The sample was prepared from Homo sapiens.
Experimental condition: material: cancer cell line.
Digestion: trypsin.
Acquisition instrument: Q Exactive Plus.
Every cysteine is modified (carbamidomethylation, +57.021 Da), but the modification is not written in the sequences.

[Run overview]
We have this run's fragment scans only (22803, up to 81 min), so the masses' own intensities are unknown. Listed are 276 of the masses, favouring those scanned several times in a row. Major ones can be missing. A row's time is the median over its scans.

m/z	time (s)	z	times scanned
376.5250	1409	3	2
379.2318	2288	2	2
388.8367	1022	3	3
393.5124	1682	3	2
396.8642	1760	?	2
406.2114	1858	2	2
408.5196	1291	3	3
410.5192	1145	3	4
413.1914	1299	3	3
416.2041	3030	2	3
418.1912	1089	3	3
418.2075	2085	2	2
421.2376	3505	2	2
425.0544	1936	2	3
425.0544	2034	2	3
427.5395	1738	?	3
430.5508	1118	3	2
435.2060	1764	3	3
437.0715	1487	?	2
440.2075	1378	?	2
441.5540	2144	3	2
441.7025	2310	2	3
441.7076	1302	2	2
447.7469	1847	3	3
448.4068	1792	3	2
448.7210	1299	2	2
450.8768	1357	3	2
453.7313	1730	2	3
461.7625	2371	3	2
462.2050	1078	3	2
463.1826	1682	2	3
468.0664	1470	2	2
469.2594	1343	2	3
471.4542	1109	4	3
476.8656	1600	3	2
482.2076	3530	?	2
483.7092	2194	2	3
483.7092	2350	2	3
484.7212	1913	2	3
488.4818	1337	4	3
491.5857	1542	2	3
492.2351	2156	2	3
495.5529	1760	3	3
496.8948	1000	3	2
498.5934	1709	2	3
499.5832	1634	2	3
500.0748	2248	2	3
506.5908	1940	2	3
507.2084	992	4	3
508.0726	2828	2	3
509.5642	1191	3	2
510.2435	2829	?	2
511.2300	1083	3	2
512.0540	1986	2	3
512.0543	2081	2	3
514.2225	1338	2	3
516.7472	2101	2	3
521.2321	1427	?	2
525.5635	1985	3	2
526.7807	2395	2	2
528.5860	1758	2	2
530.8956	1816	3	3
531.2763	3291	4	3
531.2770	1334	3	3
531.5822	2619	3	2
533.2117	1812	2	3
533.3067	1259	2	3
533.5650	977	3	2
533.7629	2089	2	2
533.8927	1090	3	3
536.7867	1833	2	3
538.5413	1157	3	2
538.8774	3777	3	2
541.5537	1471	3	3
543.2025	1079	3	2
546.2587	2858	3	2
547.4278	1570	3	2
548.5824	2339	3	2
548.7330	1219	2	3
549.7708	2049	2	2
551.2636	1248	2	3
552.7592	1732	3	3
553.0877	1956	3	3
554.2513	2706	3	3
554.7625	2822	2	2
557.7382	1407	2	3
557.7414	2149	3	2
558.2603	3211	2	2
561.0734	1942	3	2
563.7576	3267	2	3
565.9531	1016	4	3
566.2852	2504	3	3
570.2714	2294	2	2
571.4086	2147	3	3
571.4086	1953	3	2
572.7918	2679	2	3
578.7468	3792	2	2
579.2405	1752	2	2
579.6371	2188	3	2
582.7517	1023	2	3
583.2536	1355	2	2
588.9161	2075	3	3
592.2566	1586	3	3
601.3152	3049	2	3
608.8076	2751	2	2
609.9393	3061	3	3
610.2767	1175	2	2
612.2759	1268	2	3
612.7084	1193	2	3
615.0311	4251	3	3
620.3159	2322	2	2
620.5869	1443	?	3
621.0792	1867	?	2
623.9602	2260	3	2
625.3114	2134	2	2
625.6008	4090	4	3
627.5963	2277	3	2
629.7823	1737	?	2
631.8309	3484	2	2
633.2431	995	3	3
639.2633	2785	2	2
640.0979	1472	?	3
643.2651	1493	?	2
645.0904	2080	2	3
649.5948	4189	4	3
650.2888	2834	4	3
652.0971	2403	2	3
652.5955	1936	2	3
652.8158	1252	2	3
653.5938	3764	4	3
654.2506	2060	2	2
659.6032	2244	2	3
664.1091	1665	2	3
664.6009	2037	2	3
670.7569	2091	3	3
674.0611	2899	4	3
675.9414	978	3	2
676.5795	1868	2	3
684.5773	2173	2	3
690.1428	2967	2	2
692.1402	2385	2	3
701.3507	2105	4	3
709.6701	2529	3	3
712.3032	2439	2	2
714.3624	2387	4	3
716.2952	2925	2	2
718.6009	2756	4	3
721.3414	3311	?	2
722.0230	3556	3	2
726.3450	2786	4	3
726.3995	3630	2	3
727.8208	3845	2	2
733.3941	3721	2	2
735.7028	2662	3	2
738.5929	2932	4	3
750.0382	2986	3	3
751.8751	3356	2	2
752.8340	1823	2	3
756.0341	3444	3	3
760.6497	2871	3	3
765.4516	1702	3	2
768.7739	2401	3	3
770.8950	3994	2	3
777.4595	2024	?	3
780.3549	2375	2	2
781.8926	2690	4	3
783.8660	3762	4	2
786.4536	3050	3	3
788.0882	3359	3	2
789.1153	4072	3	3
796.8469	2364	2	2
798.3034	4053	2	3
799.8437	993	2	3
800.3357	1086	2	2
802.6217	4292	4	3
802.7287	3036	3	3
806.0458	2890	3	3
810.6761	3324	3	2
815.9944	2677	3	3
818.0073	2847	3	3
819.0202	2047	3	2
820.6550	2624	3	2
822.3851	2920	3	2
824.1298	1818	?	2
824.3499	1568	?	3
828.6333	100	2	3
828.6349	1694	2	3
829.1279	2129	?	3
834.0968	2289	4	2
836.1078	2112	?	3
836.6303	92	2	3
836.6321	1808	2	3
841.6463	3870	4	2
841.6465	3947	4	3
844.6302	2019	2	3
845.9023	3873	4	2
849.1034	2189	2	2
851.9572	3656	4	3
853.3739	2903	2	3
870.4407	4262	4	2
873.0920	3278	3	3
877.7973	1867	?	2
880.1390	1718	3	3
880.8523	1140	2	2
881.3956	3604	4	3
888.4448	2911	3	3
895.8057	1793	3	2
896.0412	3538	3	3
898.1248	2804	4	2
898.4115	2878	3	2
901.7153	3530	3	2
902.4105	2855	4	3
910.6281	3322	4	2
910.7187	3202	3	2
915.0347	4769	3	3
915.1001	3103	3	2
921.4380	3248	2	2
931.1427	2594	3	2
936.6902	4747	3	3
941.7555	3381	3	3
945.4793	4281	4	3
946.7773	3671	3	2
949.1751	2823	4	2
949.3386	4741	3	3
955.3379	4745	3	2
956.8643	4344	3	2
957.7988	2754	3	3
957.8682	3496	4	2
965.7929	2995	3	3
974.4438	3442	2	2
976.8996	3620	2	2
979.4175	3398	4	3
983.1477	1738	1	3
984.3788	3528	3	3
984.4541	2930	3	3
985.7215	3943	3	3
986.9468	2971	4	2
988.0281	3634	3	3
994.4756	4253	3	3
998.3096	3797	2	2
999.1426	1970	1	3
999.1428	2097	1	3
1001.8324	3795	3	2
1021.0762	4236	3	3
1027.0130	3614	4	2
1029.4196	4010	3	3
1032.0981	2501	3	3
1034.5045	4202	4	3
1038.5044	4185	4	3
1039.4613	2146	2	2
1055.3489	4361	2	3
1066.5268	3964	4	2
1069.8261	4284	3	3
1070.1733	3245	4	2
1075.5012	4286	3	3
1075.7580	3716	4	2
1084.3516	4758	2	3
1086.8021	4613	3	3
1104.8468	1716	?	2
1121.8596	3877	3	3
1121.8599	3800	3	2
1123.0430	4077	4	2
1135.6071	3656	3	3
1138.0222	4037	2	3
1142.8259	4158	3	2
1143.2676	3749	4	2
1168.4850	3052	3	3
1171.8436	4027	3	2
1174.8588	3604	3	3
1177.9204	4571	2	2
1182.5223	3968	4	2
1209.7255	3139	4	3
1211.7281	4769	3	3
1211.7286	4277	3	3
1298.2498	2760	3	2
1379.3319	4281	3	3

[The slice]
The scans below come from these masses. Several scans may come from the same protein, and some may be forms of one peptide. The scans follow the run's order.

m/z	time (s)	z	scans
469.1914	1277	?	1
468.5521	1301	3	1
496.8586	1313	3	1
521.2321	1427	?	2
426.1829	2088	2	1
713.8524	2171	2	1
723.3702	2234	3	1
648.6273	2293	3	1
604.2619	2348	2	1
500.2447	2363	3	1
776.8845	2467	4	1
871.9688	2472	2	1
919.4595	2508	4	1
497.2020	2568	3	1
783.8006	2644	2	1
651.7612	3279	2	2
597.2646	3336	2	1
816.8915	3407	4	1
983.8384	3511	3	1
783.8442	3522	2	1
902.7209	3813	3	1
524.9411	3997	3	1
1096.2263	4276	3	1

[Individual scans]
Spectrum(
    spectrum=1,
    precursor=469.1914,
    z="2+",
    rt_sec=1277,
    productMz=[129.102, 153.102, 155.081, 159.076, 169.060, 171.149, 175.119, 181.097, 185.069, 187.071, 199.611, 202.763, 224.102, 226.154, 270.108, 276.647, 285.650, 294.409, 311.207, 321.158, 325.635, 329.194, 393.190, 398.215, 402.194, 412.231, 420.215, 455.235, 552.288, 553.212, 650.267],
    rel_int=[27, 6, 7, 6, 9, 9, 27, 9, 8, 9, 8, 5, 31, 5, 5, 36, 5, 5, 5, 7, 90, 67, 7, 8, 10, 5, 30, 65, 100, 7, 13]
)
Fragment assignments:
155.081  internal PG
159.076  a2
169.060  b2-H2O
175.119  y1
187.071  b2
199.611  y4-H3PO4²⁺
270.108  b3-H2O
276.647  y6-H3PO4²⁺
325.635  y6²⁺
329.194  y3
398.215  y4-H3PO4
455.235  y5-H3PO4
552.288  y6-H3PO4
553.212  y5
650.267  y6
Sequences that fit:
- EGTPGS[Phospho]PGR (prob. 99%)
Protein: AT-rich interactive domain-containing protein 3A (ARID3A, Q99856)

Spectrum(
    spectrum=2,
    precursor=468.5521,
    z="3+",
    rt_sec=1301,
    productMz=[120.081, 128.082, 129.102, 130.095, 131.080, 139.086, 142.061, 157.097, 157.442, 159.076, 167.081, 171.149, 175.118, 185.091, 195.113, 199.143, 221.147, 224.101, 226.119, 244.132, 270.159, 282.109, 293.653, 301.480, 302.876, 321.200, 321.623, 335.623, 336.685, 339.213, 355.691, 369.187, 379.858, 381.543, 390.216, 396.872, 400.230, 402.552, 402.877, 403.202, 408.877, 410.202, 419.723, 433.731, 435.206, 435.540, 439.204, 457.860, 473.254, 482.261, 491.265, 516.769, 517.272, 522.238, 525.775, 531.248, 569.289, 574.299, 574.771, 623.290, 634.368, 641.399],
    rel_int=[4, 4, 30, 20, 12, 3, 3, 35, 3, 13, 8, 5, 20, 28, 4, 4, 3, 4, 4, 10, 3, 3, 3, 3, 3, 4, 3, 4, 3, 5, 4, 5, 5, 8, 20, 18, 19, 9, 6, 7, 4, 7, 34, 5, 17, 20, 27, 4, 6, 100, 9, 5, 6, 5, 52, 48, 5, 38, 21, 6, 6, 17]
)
Fragment assignments:
131.080  a2
157.097  internal SP-CO
159.076  b2
167.081  internal SP-H2O
175.118  y1
185.091  internal SP
226.119  internal PQ
390.216  y7-H3PO4²⁺
400.230  y3
433.731  y8-H3PO4²⁺
439.204  y7²⁺
482.261  y9-H3PO4²⁺
522.238  y9-H2O²⁺
525.775  y10-H3PO4²⁺
531.248  y9²⁺
574.299  y11-H3PO4²⁺
623.290  y11²⁺
Sequences that fit:
- ASPSPSPGRS[Phospho]PQR (prob. 99%)
Protein: Protein ELYS (AHCTF1, Q8WYP5)

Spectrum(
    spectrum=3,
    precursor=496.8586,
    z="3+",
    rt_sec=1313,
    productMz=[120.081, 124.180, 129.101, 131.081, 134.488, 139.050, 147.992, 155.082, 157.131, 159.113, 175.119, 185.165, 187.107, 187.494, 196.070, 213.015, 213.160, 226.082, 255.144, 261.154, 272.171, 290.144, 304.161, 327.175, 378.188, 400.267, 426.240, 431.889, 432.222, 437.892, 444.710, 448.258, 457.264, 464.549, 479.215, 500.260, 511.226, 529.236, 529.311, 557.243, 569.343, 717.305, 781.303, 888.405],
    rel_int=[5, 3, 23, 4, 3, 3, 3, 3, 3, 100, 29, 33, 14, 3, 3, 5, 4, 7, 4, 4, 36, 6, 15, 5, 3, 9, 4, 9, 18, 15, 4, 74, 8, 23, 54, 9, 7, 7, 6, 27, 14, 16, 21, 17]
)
Fragment assignments:
159.113  a2
175.119  y1
187.107  b2
255.144  y2-NH3
272.171  y2
378.188  y6-H2O²⁺
400.267  y3
444.710  y7²⁺
479.215  y8-H3PO4²⁺
529.311  y4
888.405  y7
Sequences that fit:
- SVSCS[Phospho]DEDEKPR (prob. 65%)
- SVS[Phospho]CSDEDEKPR (prob. 30%)
The doubt is over which residue is modified.
Protein: BRCA2-interacting transcriptional repressor EMSY (EMSY, Q7Z589)

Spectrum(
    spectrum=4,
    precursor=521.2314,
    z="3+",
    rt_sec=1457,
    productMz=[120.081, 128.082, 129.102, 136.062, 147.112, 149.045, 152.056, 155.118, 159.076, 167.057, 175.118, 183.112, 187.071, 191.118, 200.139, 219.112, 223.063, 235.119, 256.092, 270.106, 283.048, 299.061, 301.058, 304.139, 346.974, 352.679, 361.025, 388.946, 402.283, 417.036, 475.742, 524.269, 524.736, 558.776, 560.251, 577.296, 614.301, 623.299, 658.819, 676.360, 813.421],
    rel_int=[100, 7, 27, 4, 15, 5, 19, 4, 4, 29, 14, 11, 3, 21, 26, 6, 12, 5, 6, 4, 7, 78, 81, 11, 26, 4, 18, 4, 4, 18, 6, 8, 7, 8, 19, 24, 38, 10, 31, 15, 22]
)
Fragment assignments:
120.081  immonium F
129.102  y1-H2O
147.112  y1
191.118  a2
219.112  b2
475.742  y9²⁺
524.269  y10²⁺
558.776  y11-H3PO4²⁺
577.296  y6
623.299  y12-H3PO4²⁺
658.819  y13-H3PO4²⁺
676.360  y7
813.421  y8
Sequences that fit:
- FAES[Phospho]PHHVGQSGTK (prob. 99%)
Protein: Nuclear receptor-interacting protein 1 (NRIP1, P48552)

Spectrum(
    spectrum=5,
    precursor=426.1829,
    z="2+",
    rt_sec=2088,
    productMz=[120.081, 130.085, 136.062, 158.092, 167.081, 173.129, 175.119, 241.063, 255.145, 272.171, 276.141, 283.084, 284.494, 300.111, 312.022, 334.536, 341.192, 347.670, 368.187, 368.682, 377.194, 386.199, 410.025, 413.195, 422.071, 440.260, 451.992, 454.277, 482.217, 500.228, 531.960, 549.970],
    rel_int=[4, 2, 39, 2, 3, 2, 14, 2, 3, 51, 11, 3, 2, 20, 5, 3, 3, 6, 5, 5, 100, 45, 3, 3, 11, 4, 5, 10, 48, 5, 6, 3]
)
Fragment assignments: no assignments
Sequences that fit: no confident match

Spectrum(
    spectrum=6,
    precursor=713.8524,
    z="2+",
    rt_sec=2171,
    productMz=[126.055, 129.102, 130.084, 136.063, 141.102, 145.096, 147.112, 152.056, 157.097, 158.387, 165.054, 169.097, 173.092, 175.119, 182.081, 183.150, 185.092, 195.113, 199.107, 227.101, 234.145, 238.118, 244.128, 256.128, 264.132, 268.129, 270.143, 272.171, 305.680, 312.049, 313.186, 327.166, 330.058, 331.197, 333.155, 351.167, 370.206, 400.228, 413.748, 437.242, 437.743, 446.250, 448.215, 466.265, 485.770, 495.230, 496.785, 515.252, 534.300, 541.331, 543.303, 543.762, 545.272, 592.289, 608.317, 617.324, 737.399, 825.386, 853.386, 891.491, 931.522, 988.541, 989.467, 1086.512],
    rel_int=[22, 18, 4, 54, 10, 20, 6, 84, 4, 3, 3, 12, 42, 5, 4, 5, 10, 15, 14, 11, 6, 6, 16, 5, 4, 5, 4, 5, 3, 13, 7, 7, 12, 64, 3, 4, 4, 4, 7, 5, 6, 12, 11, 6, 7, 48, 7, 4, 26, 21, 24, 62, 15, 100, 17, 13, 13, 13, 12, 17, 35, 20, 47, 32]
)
Fragment assignments:
129.102  y1-H2O
130.084  y1-NH3
141.102  internal AP-CO
145.096  a2
147.112  y1
157.097  internal PS-CO
169.097  internal AP
173.092  b2
185.092  internal PS
195.113  internal PP
234.145  y2
244.128  b3
313.186  y3-H2O
331.197  y3
446.250  y9-H3PO4²⁺
495.230  y9²⁺
541.331  y5
543.303  y11-H3PO4²⁺
543.762  y10²⁺
592.289  y11²⁺
891.491  y9-H3PO4
988.541  y10-H3PO4
989.467  y9
1086.512  y10
Sequences that fit:
- TAAPPPPSS[Phospho]PLPSK (prob. 85%)
- TAAPPPPS[Phospho]SPLPSK (prob. 10%)
The doubt is over which residue is modified.
Protein: Ubiquitin-associated protein 2-like (UBAP2L, Q14157)

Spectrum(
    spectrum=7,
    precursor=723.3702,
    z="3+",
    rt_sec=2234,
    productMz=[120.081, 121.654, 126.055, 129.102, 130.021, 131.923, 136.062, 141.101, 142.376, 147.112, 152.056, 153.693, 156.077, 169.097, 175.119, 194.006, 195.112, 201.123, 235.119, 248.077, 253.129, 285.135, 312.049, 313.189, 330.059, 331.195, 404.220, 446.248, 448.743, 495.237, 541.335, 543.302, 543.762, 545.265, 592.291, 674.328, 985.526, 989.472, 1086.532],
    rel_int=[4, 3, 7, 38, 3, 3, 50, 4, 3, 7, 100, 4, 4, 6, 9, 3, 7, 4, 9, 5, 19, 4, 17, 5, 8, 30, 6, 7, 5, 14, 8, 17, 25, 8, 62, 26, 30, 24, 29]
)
Relative to scan 6, the neutral mass is about 741.40 Da heavier. Recurring here: scan 6's y1, y3, y5, y9, y9²⁺, y10, y10²⁺ and y11²⁺. Moved by the same mass: that scan's b3 to 985.526 (b11 here).
Fragment assignments:
129.102  y1-H2O
141.101  internal PA-CO
147.112  y1
169.097  internal PA
195.112  internal PP
313.189  b3
331.195  y3
446.248  y9-H3PO4²⁺
448.743  b10-H2O²⁺
495.237  y9²⁺
541.335  y5
543.302  y11-H3PO4²⁺
543.762  y10²⁺
592.291  y11²⁺
985.526  b11
989.472  y9
1086.532  y10
Sequences that fit:
- KSPAVATSTAAPPPPSS[Phospho]PLPSK (prob. 75%)
- KSPAVATSTAAPPPPS[Phospho]SPLPSK (prob. 15%)
The doubt is over which residue is modified.
Protein: Ubiquitin-associated protein 2-like (UBAP2L, Q14157)

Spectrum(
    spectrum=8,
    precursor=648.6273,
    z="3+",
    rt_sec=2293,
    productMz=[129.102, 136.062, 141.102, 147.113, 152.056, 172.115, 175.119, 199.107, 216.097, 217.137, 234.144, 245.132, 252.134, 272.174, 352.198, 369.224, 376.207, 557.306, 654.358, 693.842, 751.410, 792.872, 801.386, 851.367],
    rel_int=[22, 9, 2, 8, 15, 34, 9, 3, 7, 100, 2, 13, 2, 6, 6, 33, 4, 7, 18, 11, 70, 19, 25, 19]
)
Fragment assignments:
175.119  y1
199.107  internal TP
216.097  internal TN
217.137  a2
245.132  b2
272.174  y2
352.198  y3-NH3
369.224  y3
376.207  y7²⁺
557.306  y5
654.358  y6
693.842  y13-H3PO4²⁺
751.410  y7
801.386  y15-H3PO4²⁺
Sequences that fit:
- MITNSLNHDS[Phospho]PPSTPPR (prob. 80%)
- MITNS[Phospho]LNHDSPPSTPPR (prob. 20%)
The doubt is over which residue is modified.
Protein: Uncharacterized protein C19orf47 (C19orf47, Q8N9M1)

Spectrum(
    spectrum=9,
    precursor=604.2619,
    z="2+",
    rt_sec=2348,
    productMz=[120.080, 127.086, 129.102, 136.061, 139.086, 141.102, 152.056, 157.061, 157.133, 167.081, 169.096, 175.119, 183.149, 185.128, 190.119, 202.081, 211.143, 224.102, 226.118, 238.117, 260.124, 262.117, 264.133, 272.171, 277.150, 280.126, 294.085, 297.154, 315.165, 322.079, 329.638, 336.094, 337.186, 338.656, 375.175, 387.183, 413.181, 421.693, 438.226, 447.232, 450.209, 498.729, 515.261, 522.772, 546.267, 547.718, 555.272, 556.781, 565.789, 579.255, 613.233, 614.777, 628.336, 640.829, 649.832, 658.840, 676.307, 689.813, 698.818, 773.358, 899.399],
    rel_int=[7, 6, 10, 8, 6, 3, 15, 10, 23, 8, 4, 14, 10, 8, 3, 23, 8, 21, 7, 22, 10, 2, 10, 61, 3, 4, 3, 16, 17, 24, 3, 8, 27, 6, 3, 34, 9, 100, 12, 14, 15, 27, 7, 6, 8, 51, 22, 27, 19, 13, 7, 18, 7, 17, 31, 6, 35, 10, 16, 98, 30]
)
Fragment assignments:
175.119  y1
183.149  a2
211.143  b2
322.079  internal PGS[Phospho]
337.186  b4-H3PO4
338.656  y6²⁺
387.183  y7²⁺
421.693  y8-H3PO4²⁺
450.209  y4
498.729  y10-H3PO4²⁺
547.718  y10²⁺
555.272  parent-H3PO4²⁺
579.255  y5
676.307  y6
773.358  y7
899.399  y9-H3PO4
Sequences that fit:
- IPGS[Phospho]PPESMGR (prob. 99%)
Protein: Rab GDP dissociation inhibitor beta (GDI2, P50395)

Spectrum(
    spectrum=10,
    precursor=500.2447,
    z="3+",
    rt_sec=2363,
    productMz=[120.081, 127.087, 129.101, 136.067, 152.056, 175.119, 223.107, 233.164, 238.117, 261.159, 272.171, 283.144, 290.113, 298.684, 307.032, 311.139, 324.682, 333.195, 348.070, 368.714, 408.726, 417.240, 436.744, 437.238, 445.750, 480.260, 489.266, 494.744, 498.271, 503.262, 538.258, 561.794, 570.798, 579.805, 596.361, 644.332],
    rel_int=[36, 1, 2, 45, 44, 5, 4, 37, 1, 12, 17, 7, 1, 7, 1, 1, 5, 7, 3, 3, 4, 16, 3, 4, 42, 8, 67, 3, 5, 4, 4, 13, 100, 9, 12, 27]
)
Fragment assignments:
120.081  immonium F
175.119  y1
233.164  a2
261.159  b2
272.171  y2
283.144  internal FY-CO
298.684  y5²⁺
311.139  internal FY
333.195  y6-H3PO4²⁺
368.714  y7-H3PO4²⁺
417.240  y8-H3PO4²⁺
445.750  y9-H3PO4²⁺
489.266  y10-H3PO4²⁺
538.258  y10²⁺
570.798  y11-H3PO4²⁺
596.361  y5
644.332  y12-H3PO4²⁺
Sequences that fit:
- IFYSGPAS[Phospho]PARPR (prob. 99%)
Protein: ATPase family AAA domain-containing protein 2 (ATAD2, Q6PL18)

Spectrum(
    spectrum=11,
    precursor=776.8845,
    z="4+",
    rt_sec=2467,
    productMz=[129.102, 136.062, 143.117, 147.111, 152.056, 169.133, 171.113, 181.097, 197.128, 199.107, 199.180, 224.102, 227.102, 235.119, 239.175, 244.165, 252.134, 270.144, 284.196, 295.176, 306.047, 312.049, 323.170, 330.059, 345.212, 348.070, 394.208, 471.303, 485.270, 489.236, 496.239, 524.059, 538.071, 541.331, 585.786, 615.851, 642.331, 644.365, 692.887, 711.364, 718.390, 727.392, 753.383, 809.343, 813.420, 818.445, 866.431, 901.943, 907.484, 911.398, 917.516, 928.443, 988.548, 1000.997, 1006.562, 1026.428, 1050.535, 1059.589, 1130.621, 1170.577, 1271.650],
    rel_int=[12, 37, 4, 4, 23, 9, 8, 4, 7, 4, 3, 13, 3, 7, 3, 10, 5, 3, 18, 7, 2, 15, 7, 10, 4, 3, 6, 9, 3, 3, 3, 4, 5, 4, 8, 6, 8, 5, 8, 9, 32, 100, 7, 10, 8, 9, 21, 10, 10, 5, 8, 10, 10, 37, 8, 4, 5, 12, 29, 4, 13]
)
Fragment assignments:
129.102  y1-H2O
147.111  y1
244.165  y2
252.134  internal PTA-H2O
270.144  internal PTA
345.212  y3
485.270  b5-H3PO4
496.239  internal PTAPE
541.331  y5
711.364  b7-H3PO4
753.383  y14²⁺
809.343  b7
866.431  y16²⁺
901.943  y17²⁺
907.484  b9-H3PO4
1000.997  y19²⁺
1006.562  b10-H3PO4
1050.535  y20²⁺
1271.650  y12
Sequences that fit:
- SSVKT[Phospho]PEPVVPTAPEPHPTTSTDQPVTPK (prob. 55%)
- S[Phospho]SVKTPEPVVPTAPEPHPTTSTDQPVTPK (prob. 20%)
- SS[Phospho]VKTPEPVVPTAPEPHPTTSTDQPVTPK (prob. 10%)
The doubt is over which residue is modified.
Protein: Mediator of DNA damage checkpoint protein 1 (MDC1, Q14676)

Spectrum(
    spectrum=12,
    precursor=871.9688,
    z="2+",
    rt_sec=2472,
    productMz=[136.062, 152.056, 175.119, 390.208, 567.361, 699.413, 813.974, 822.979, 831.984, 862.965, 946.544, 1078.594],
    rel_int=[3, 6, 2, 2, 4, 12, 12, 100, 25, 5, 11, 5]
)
Fragment assignments:
175.119  y1
390.208  y4
567.361  b5
699.413  y7
822.979  parent-H3PO4²⁺
862.965  parent-H2O²⁺
946.544  b10-H3PO4
1078.594  y12-H3PO4
Sequences that fit:
- LTPVRPAAAS[Phospho]PIVSGAR (prob. 90%)
Protein: Lysine-specific demethylase 2A (KDM2A, Q9Y2K7)

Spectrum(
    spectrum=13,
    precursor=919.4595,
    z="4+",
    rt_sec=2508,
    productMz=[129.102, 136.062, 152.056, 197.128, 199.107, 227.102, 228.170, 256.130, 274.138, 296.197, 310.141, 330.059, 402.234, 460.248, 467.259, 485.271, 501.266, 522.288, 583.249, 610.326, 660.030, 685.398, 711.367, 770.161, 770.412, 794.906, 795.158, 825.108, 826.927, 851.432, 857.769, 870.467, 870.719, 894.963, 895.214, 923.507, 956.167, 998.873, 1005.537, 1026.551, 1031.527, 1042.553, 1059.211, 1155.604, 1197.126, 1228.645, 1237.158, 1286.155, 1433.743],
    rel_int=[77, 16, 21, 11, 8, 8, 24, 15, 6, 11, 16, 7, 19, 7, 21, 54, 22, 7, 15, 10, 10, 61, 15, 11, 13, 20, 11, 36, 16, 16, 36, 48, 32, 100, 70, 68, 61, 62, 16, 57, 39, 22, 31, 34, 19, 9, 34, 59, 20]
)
Fragment assignments:
256.130  b3-H2O
274.138  b3
296.197  internal PVV
402.234  b4
460.248  y4
485.271  b5-H3PO4
522.288  internal PEPVV
583.249  b5
685.398  y6
711.367  b7-H3PO4
857.769  y23³⁺
894.963  parent-H3PO4⁴⁺
895.214  parent-H3PO4⁴⁺ M+1
956.167  y26³⁺
1031.527  y28³⁺
1237.158  y23-H3PO4²⁺
1286.155  y23²⁺
1433.743  y26²⁺
Sequences that fit:
- SSVKT[Phospho]PEPVVPTAPELRPSTSTDRPVT[Phospho]PKPTSR (prob. 15%)
- SSVKT[Phospho]PEPVVPTAPELRPS[Phospho]TSTDRPVTPKPTSR (prob. 5%)
- SSVKT[Phospho]PEPVVPTAPELRPSTS[Phospho]TDRPVTPKPTSR (prob. 5%)
- S[Phospho]SVKTPEPVVPTAPELRPSTSTDRPVT[Phospho]PKPTSR (prob. 5%)
The doubt is over which residue is modified.
Protein: Mediator of DNA damage checkpoint protein 1 (MDC1, Q14676), if the peptide is right

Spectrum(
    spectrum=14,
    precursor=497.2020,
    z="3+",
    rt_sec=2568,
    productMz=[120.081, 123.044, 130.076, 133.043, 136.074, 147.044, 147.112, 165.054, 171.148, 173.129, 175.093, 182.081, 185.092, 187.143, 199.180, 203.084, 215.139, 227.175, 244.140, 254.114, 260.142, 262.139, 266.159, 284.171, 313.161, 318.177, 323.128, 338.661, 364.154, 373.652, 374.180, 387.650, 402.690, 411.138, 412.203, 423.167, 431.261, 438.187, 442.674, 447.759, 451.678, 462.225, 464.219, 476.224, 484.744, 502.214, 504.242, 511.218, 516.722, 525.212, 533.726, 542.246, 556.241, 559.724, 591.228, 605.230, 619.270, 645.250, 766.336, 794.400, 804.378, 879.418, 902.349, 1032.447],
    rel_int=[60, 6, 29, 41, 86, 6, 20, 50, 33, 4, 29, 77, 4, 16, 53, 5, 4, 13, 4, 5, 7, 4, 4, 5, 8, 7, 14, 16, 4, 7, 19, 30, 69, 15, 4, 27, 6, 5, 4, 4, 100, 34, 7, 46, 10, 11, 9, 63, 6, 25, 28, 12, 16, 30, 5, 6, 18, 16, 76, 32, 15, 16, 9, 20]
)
Fragment assignments:
120.081  immonium F
133.043  immonium C(cam)
136.074  immonium Y
182.081  y1
244.140  b2
313.161  b3-H3PO4
323.128  b5²⁺
338.661  b6-H3PO4²⁺
374.180  b7-H3PO4²⁺
387.650  b6²⁺
402.690  b8-H3PO4²⁺
411.138  b3
423.167  b7²⁺
442.674  b8-H2O²⁺
451.678  b8²⁺
476.224  b9-H3PO4²⁺
525.212  b9²⁺
556.241  b10-H3PO4²⁺
605.230  b10²⁺
645.250  b5
804.378  b8-H3PO4
902.349  b8
Sequences that fit:
- SRS[Phospho]PHEAGFCVY (prob. 85%)
- S[Phospho]RSPHEAGFCVY (prob. 10%)
The doubt is over which residue is modified.
Protein: RNA-binding protein 12 (RBM12, Q9NTZ6)

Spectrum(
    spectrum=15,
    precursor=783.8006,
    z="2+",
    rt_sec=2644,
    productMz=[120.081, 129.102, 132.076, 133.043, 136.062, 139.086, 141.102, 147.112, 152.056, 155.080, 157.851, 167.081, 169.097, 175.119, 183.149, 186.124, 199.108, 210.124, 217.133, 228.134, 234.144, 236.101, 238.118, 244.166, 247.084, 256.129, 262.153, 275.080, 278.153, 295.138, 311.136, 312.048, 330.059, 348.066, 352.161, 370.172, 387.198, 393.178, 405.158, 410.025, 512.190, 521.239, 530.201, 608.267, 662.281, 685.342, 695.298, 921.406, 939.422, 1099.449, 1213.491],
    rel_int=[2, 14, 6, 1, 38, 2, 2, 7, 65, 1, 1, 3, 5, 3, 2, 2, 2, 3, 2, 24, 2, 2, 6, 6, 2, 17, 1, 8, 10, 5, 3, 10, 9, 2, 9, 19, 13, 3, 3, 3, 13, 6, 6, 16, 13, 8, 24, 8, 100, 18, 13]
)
Fragment assignments:
120.081  immonium F
129.102  y1-H2O
133.043  immonium C(cam)
147.112  y1
247.084  internal NC-CO
256.129  b3-H3PO4
275.080  internal NC
278.153  y2
370.172  b4-H3PO4
393.178  y3
405.158  internal CPF
521.239  y4
530.201  b5-H3PO4
608.267  y5
695.298  y6
921.406  y8-H2O
939.422  y8
1099.449  y9
1213.491  y10
Sequences that fit:
- SS[Phospho]VNCPFSSQDMK (prob. 50%)
- S[Phospho]SVNCPFSSQDMK (prob. 45%)
The doubt is over which residue is modified.
Protein: ATP-dependent RNA helicase A (DHX9, Q08211)

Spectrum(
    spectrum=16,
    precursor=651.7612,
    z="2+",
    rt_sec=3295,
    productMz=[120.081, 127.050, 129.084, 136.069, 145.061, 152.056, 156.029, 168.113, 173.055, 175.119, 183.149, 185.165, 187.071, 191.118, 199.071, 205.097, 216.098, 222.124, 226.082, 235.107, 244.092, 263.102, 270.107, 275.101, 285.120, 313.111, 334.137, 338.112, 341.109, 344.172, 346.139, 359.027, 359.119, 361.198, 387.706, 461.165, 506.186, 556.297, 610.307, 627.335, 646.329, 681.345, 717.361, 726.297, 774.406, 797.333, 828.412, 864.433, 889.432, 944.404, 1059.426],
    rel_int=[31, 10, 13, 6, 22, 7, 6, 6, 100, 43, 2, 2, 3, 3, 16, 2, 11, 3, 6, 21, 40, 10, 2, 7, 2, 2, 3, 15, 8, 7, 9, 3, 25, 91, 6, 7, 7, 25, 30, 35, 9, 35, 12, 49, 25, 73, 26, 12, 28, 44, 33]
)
Fragment assignments:
120.081  immonium F
175.119  y1
216.098  a2
226.082  b2-H2O
244.092  b2
341.109  b3-H2O
359.119  b3
506.186  b4
797.333  y6
944.404  y7
1059.426  y8
Sequences that fit:
- ENDFFNS[Phospho]PPR (prob. 40%)
Protein: RNA polymerase I-specific transcription initiation factor RRN3 (RRN3, Q9NYV6) (or a close relative), if the peptide is right

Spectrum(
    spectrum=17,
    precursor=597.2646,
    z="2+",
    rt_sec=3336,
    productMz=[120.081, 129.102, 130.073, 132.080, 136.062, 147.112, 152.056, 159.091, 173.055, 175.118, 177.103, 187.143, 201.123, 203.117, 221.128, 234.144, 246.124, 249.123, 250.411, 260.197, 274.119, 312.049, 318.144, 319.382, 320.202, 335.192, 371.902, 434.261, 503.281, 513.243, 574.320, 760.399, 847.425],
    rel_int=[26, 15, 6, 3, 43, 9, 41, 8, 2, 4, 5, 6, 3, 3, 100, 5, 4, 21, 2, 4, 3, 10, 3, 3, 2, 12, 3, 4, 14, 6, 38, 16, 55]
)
Fragment assignments:
120.081  immonium F
129.102  y1-H2O
147.112  y1
159.091  immonium W
201.123  internal VT
221.128  a2
234.144  y2
246.124  internal SW-CO
249.123  b2
274.119  internal SW
318.144  b3-H2O
335.192  y3
434.261  y4
503.281  y5-H3PO4
574.320  y6-H3PO4
760.399  y7-H3PO4
847.425  y8-H3PO4
Sequences that fit:
- TFSWAS[Phospho]VTSK (prob. 99%)
Protein: Ras GTPase-activating protein-binding protein 1 (G3BP1, Q13283)

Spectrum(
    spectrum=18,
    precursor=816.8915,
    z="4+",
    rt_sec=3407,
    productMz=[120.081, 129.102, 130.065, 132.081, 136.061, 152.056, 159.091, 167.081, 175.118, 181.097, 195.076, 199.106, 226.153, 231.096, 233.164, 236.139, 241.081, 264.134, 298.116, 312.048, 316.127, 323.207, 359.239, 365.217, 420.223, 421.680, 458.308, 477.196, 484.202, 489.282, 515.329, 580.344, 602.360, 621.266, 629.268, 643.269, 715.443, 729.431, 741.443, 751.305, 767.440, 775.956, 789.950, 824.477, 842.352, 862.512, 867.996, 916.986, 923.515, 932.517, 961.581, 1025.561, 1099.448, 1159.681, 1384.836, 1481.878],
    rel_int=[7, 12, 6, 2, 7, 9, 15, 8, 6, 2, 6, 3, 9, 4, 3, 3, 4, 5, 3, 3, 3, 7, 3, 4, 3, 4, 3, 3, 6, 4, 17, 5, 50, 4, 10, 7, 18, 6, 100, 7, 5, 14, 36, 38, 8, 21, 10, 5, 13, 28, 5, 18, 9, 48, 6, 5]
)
Fragment assignments:
120.081  immonium F
159.091  immonium W
175.118  y1
181.097  internal PT-H2O
199.106  internal PT
226.153  internal PK
231.096  a2
241.081  b2-H2O
298.116  internal EW-H2O
316.127  internal EW
323.207  internal PPK
359.239  y3
421.680  b7-H2O²⁺
458.308  y4
484.202  b4-H2O
515.329  y5
580.344  y11²⁺
602.360  y6
643.269  b10-H2O²⁺
715.443  y7
741.443  y14²⁺
751.305  b12-H2O²⁺
775.956  y15-H3PO4²⁺
824.477  y16-H3PO4²⁺
842.352  b7-H2O
862.512  y8
867.996  y17-H3PO4²⁺
916.986  y17²⁺
932.517  y18-H3PO4²⁺
961.581  y9
1025.561  y19-H3PO4²⁺
1099.448  b9-H2O
1159.681  y11
1384.836  y13
1481.878  y14
Sequences that fit:
- EEKDKDDQEWESPS[Phospho]PPKPTVFISGVIAR (prob. 95%)
- EEKDKDDQEWES[Phospho]PSPPKPTVFISGVIAR (prob. 5%)
The doubt is over which residue is modified.
Protein: Death-associated protein 1 (DAP, P51397)

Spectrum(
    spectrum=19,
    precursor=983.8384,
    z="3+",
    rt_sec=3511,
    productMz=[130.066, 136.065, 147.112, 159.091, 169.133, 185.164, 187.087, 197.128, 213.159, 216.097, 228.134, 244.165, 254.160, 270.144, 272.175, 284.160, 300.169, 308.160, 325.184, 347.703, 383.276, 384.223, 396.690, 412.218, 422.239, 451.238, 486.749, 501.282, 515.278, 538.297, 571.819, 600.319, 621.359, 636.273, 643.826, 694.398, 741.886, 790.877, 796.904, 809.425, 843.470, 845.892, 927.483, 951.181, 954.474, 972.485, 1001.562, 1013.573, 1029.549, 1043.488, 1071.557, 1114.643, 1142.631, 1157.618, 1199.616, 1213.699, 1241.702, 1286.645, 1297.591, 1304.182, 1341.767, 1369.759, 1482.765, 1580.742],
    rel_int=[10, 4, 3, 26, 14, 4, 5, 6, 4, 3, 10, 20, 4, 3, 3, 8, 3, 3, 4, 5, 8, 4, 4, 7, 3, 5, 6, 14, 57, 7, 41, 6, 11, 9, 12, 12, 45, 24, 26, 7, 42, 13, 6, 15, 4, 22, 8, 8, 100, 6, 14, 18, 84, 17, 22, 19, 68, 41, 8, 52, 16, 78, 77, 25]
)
Fragment assignments:
147.112  y1
159.091  immonium W
169.133  internal PV-CO
185.164  internal IV-CO
197.128  internal PV
213.159  internal IV
216.097  internal SGA
228.134  internal VQ
244.165  y2
254.160  internal RP
272.175  internal WI-CO
284.160  internal PVS
300.169  internal WI
325.184  internal VQP
347.703  y7-H3PO4²⁺
383.276  b3
384.223  y4-H3PO4
396.690  y7²⁺
412.218  internal QPVS
422.239  b7²⁺
486.749  y9-H3PO4²⁺
515.278  b8²⁺
538.297  y6-H3PO4
571.819  b9²⁺
621.359  b10²⁺
636.273  y6
643.826  y13-H3PO4²⁺
694.398  y7-H3PO4
741.886  y15-H3PO4²⁺
790.877  y15²⁺
809.425  y8-H3PO4
843.470  b7
845.892  y16-H2O²⁺
951.181  parent-H3PO4³⁺
972.485  y9-H3PO4
1029.549  b8
1071.557  y10-H3PO4
1114.643  a9
1142.631  b9
1157.618  b20²⁺
1199.616  y12-H3PO4
1213.699  a10
1241.702  b10
1286.645  y13-H3PO4
1297.591  y12
1341.767  a11
1369.759  b11
1482.765  y15-H3PO4
1580.742  y15
Sequences that fit:
- LIRPEYAWIVQPVSGAVYDRPGAS[Phospho]PK (prob. 99%)
Protein: Nuclear pore complex protein Nup160 (NUP160, Q12769)

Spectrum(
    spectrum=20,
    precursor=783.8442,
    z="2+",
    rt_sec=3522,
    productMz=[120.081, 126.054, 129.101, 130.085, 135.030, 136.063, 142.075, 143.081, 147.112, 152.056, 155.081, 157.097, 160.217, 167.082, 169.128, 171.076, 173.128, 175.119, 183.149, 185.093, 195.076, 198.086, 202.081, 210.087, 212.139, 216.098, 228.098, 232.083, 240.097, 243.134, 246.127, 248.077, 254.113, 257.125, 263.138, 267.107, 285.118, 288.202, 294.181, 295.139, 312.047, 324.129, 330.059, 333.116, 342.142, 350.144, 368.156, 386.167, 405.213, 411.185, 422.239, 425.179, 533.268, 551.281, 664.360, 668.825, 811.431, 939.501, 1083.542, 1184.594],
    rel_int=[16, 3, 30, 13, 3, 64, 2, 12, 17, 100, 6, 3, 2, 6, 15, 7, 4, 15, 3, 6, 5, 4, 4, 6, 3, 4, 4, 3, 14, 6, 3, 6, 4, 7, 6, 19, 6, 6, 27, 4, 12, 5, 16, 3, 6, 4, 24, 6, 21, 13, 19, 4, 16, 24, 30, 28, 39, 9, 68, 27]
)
Fragment assignments:
120.081  immonium F
129.101  y1-H2O
130.085  y1-NH3
147.112  y1
198.086  internal SQ-H2O
202.081  b3
216.098  internal SQ
243.134  internal LE
285.118  b4-H3PO4
294.181  y2
386.167  b5-H3PO4
405.213  y3-NH3
422.239  y3
533.268  y4-H2O
551.281  y4
664.360  y5
811.431  y6
939.501  y7
1083.542  y9
1184.594  y10
Sequences that fit:
- GGST[Phospho]TGSQFLEQFK (prob. 70%)
- GGS[Phospho]TTGSQFLEQFK (prob. 30%)
The doubt is over which residue is modified.
Protein: Ubiquitin-associated protein 2-like (UBAP2L, Q14157)

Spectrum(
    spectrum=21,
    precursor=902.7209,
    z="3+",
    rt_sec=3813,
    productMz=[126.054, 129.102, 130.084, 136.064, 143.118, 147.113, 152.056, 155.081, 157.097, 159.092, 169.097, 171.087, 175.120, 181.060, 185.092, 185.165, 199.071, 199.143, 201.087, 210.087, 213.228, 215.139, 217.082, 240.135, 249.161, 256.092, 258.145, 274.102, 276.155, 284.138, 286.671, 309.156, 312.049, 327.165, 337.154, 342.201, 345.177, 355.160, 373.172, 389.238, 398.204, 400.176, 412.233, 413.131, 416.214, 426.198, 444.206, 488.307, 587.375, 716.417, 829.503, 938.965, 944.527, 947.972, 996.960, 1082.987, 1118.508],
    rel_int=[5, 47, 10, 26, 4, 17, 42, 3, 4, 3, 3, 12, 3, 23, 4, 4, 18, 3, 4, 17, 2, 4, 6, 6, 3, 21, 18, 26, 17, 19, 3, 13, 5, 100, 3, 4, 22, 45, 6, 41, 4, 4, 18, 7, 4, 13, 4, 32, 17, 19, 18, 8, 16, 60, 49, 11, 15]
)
Fragment assignments:
129.102  y1-H2O
130.084  y1-NH3
147.113  y1
157.097  internal GV
159.092  immonium W
199.071  b2-H2O
199.143  internal VV
217.082  b2
256.092  b3-H2O
258.145  y2-H2O
274.102  b3
276.155  y2
284.138  internal PW
342.201  internal LEV
345.177  a4
355.160  b4-H2O
373.172  b4
389.238  y3
412.233  internal PWK
416.214  a5
426.198  b5-H2O
444.206  b5
488.307  y4
587.375  y5
716.417  y6
829.503  y7
944.527  y8
996.960  y16-H3PO4²⁺
1082.987  y18-H3PO4²⁺
1118.508  y19-H3PO4²⁺
Sequences that fit:
- ESGVAGDPWKEET[Phospho]DT[Phospho]DLEVVLEK (prob. 99%)
Protein: Lysine-rich nucleolar protein 1 (KNOP1, Q1ED39)

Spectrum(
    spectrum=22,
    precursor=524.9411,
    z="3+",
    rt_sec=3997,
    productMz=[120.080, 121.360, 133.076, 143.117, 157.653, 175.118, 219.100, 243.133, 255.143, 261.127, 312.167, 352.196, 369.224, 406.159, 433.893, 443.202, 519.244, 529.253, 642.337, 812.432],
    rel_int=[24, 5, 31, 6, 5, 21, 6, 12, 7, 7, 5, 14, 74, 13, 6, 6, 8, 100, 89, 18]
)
Fragment assignments:
120.080  immonium F
175.118  y1
243.133  b2
255.143  y2-NH3
352.196  y3-NH3
369.224  y3
406.159  internal EEF
519.244  b4
529.253  y4
642.337  y5
Sequences that fit:
- IEEFLEAVLCPPR (prob. 99%)
Protein: Chloride intracellular channel protein 1 (CLIC1, O00299)

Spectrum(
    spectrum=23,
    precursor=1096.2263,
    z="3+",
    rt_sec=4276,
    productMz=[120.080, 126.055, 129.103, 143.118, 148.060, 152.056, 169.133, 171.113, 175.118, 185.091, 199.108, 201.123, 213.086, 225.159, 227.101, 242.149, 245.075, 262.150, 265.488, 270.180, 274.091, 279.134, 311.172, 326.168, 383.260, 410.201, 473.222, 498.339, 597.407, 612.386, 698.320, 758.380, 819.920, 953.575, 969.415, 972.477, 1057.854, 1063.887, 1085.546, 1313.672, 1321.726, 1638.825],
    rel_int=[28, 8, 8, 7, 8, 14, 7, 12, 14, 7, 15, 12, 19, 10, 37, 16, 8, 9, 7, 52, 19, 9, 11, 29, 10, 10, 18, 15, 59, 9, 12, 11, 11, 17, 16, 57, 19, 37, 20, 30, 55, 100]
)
Fragment assignments: no assignments
Sequences that fit: none found

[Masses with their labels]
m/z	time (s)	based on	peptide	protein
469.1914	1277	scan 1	EGTPGS[Phospho]PGR	ARID3A
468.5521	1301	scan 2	ASPSPSPGRS[Phospho]PQR	AHCTF1
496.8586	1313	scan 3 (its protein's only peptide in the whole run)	SVSCS[Phospho]DEDEKPR (site uncertain)	EMSY (rests on one peptide)
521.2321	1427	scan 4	FAES[Phospho]PHHVGQSGTK	NRIP1
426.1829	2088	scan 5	unassigned	-
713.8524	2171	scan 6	TAAPPPPSS[Phospho]PLPSK (site uncertain)	UBAP2L
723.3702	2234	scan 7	KSPAVATSTAAPPPPSS[Phospho]PLPSK (site uncertain)	UBAP2L
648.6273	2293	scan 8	MITNSLNHDS[Phospho]PPSTPPR (site uncertain)	C19orf47
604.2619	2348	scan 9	IPGS[Phospho]PPESMGR	GDI2
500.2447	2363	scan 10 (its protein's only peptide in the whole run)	IFYSGPAS[Phospho]PARPR	ATAD2 (rests on one peptide)
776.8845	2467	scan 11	SSVKT[Phospho]PEPVVPTAPEPHPTTSTDQPVTPK (site uncertain)	MDC1
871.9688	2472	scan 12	LTPVRPAAAS[Phospho]PIVSGAR	KDM2A
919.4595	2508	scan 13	SSVKT[Phospho]PEPVVPTAPELRPSTSTDRPVT[Phospho]PKPTSR (only a guess)	MDC1, if the peptide is right
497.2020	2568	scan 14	SRS[Phospho]PHEAGFCVY (site uncertain)	RBM12
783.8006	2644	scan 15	SS[Phospho]VNCPFSSQDMK (site uncertain)	DHX9
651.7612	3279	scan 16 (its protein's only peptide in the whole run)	ENDFFNS[Phospho]PPR (only a guess)	RRN3 (or a close relative), if the peptide is right (rests on one peptide)
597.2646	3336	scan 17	TFSWAS[Phospho]VTSK	G3BP1
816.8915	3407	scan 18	EEKDKDDQEWESPS[Phospho]PPKPTVFISGVIAR (site uncertain)	DAP
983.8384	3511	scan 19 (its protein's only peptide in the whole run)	LIRPEYAWIVQPVSGAVYDRPGAS[Phospho]PK	NUP160 (rests on one peptide)
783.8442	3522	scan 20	GGST[Phospho]TGSQFLEQFK (site uncertain)	UBAP2L
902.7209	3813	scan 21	ESGVAGDPWKEET[Phospho]DT[Phospho]DLEVVLEK	KNOP1
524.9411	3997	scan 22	IEEFLEAVLCPPR	CLIC1
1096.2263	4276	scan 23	unassigned	-

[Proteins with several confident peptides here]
- Scans 6, 7 and 20: 3 peptides of Ubiquitin-associated protein 2-like (UBAP2L, Q14157). These scans cover residues 354-367 and 438-459 of its 1087 residues.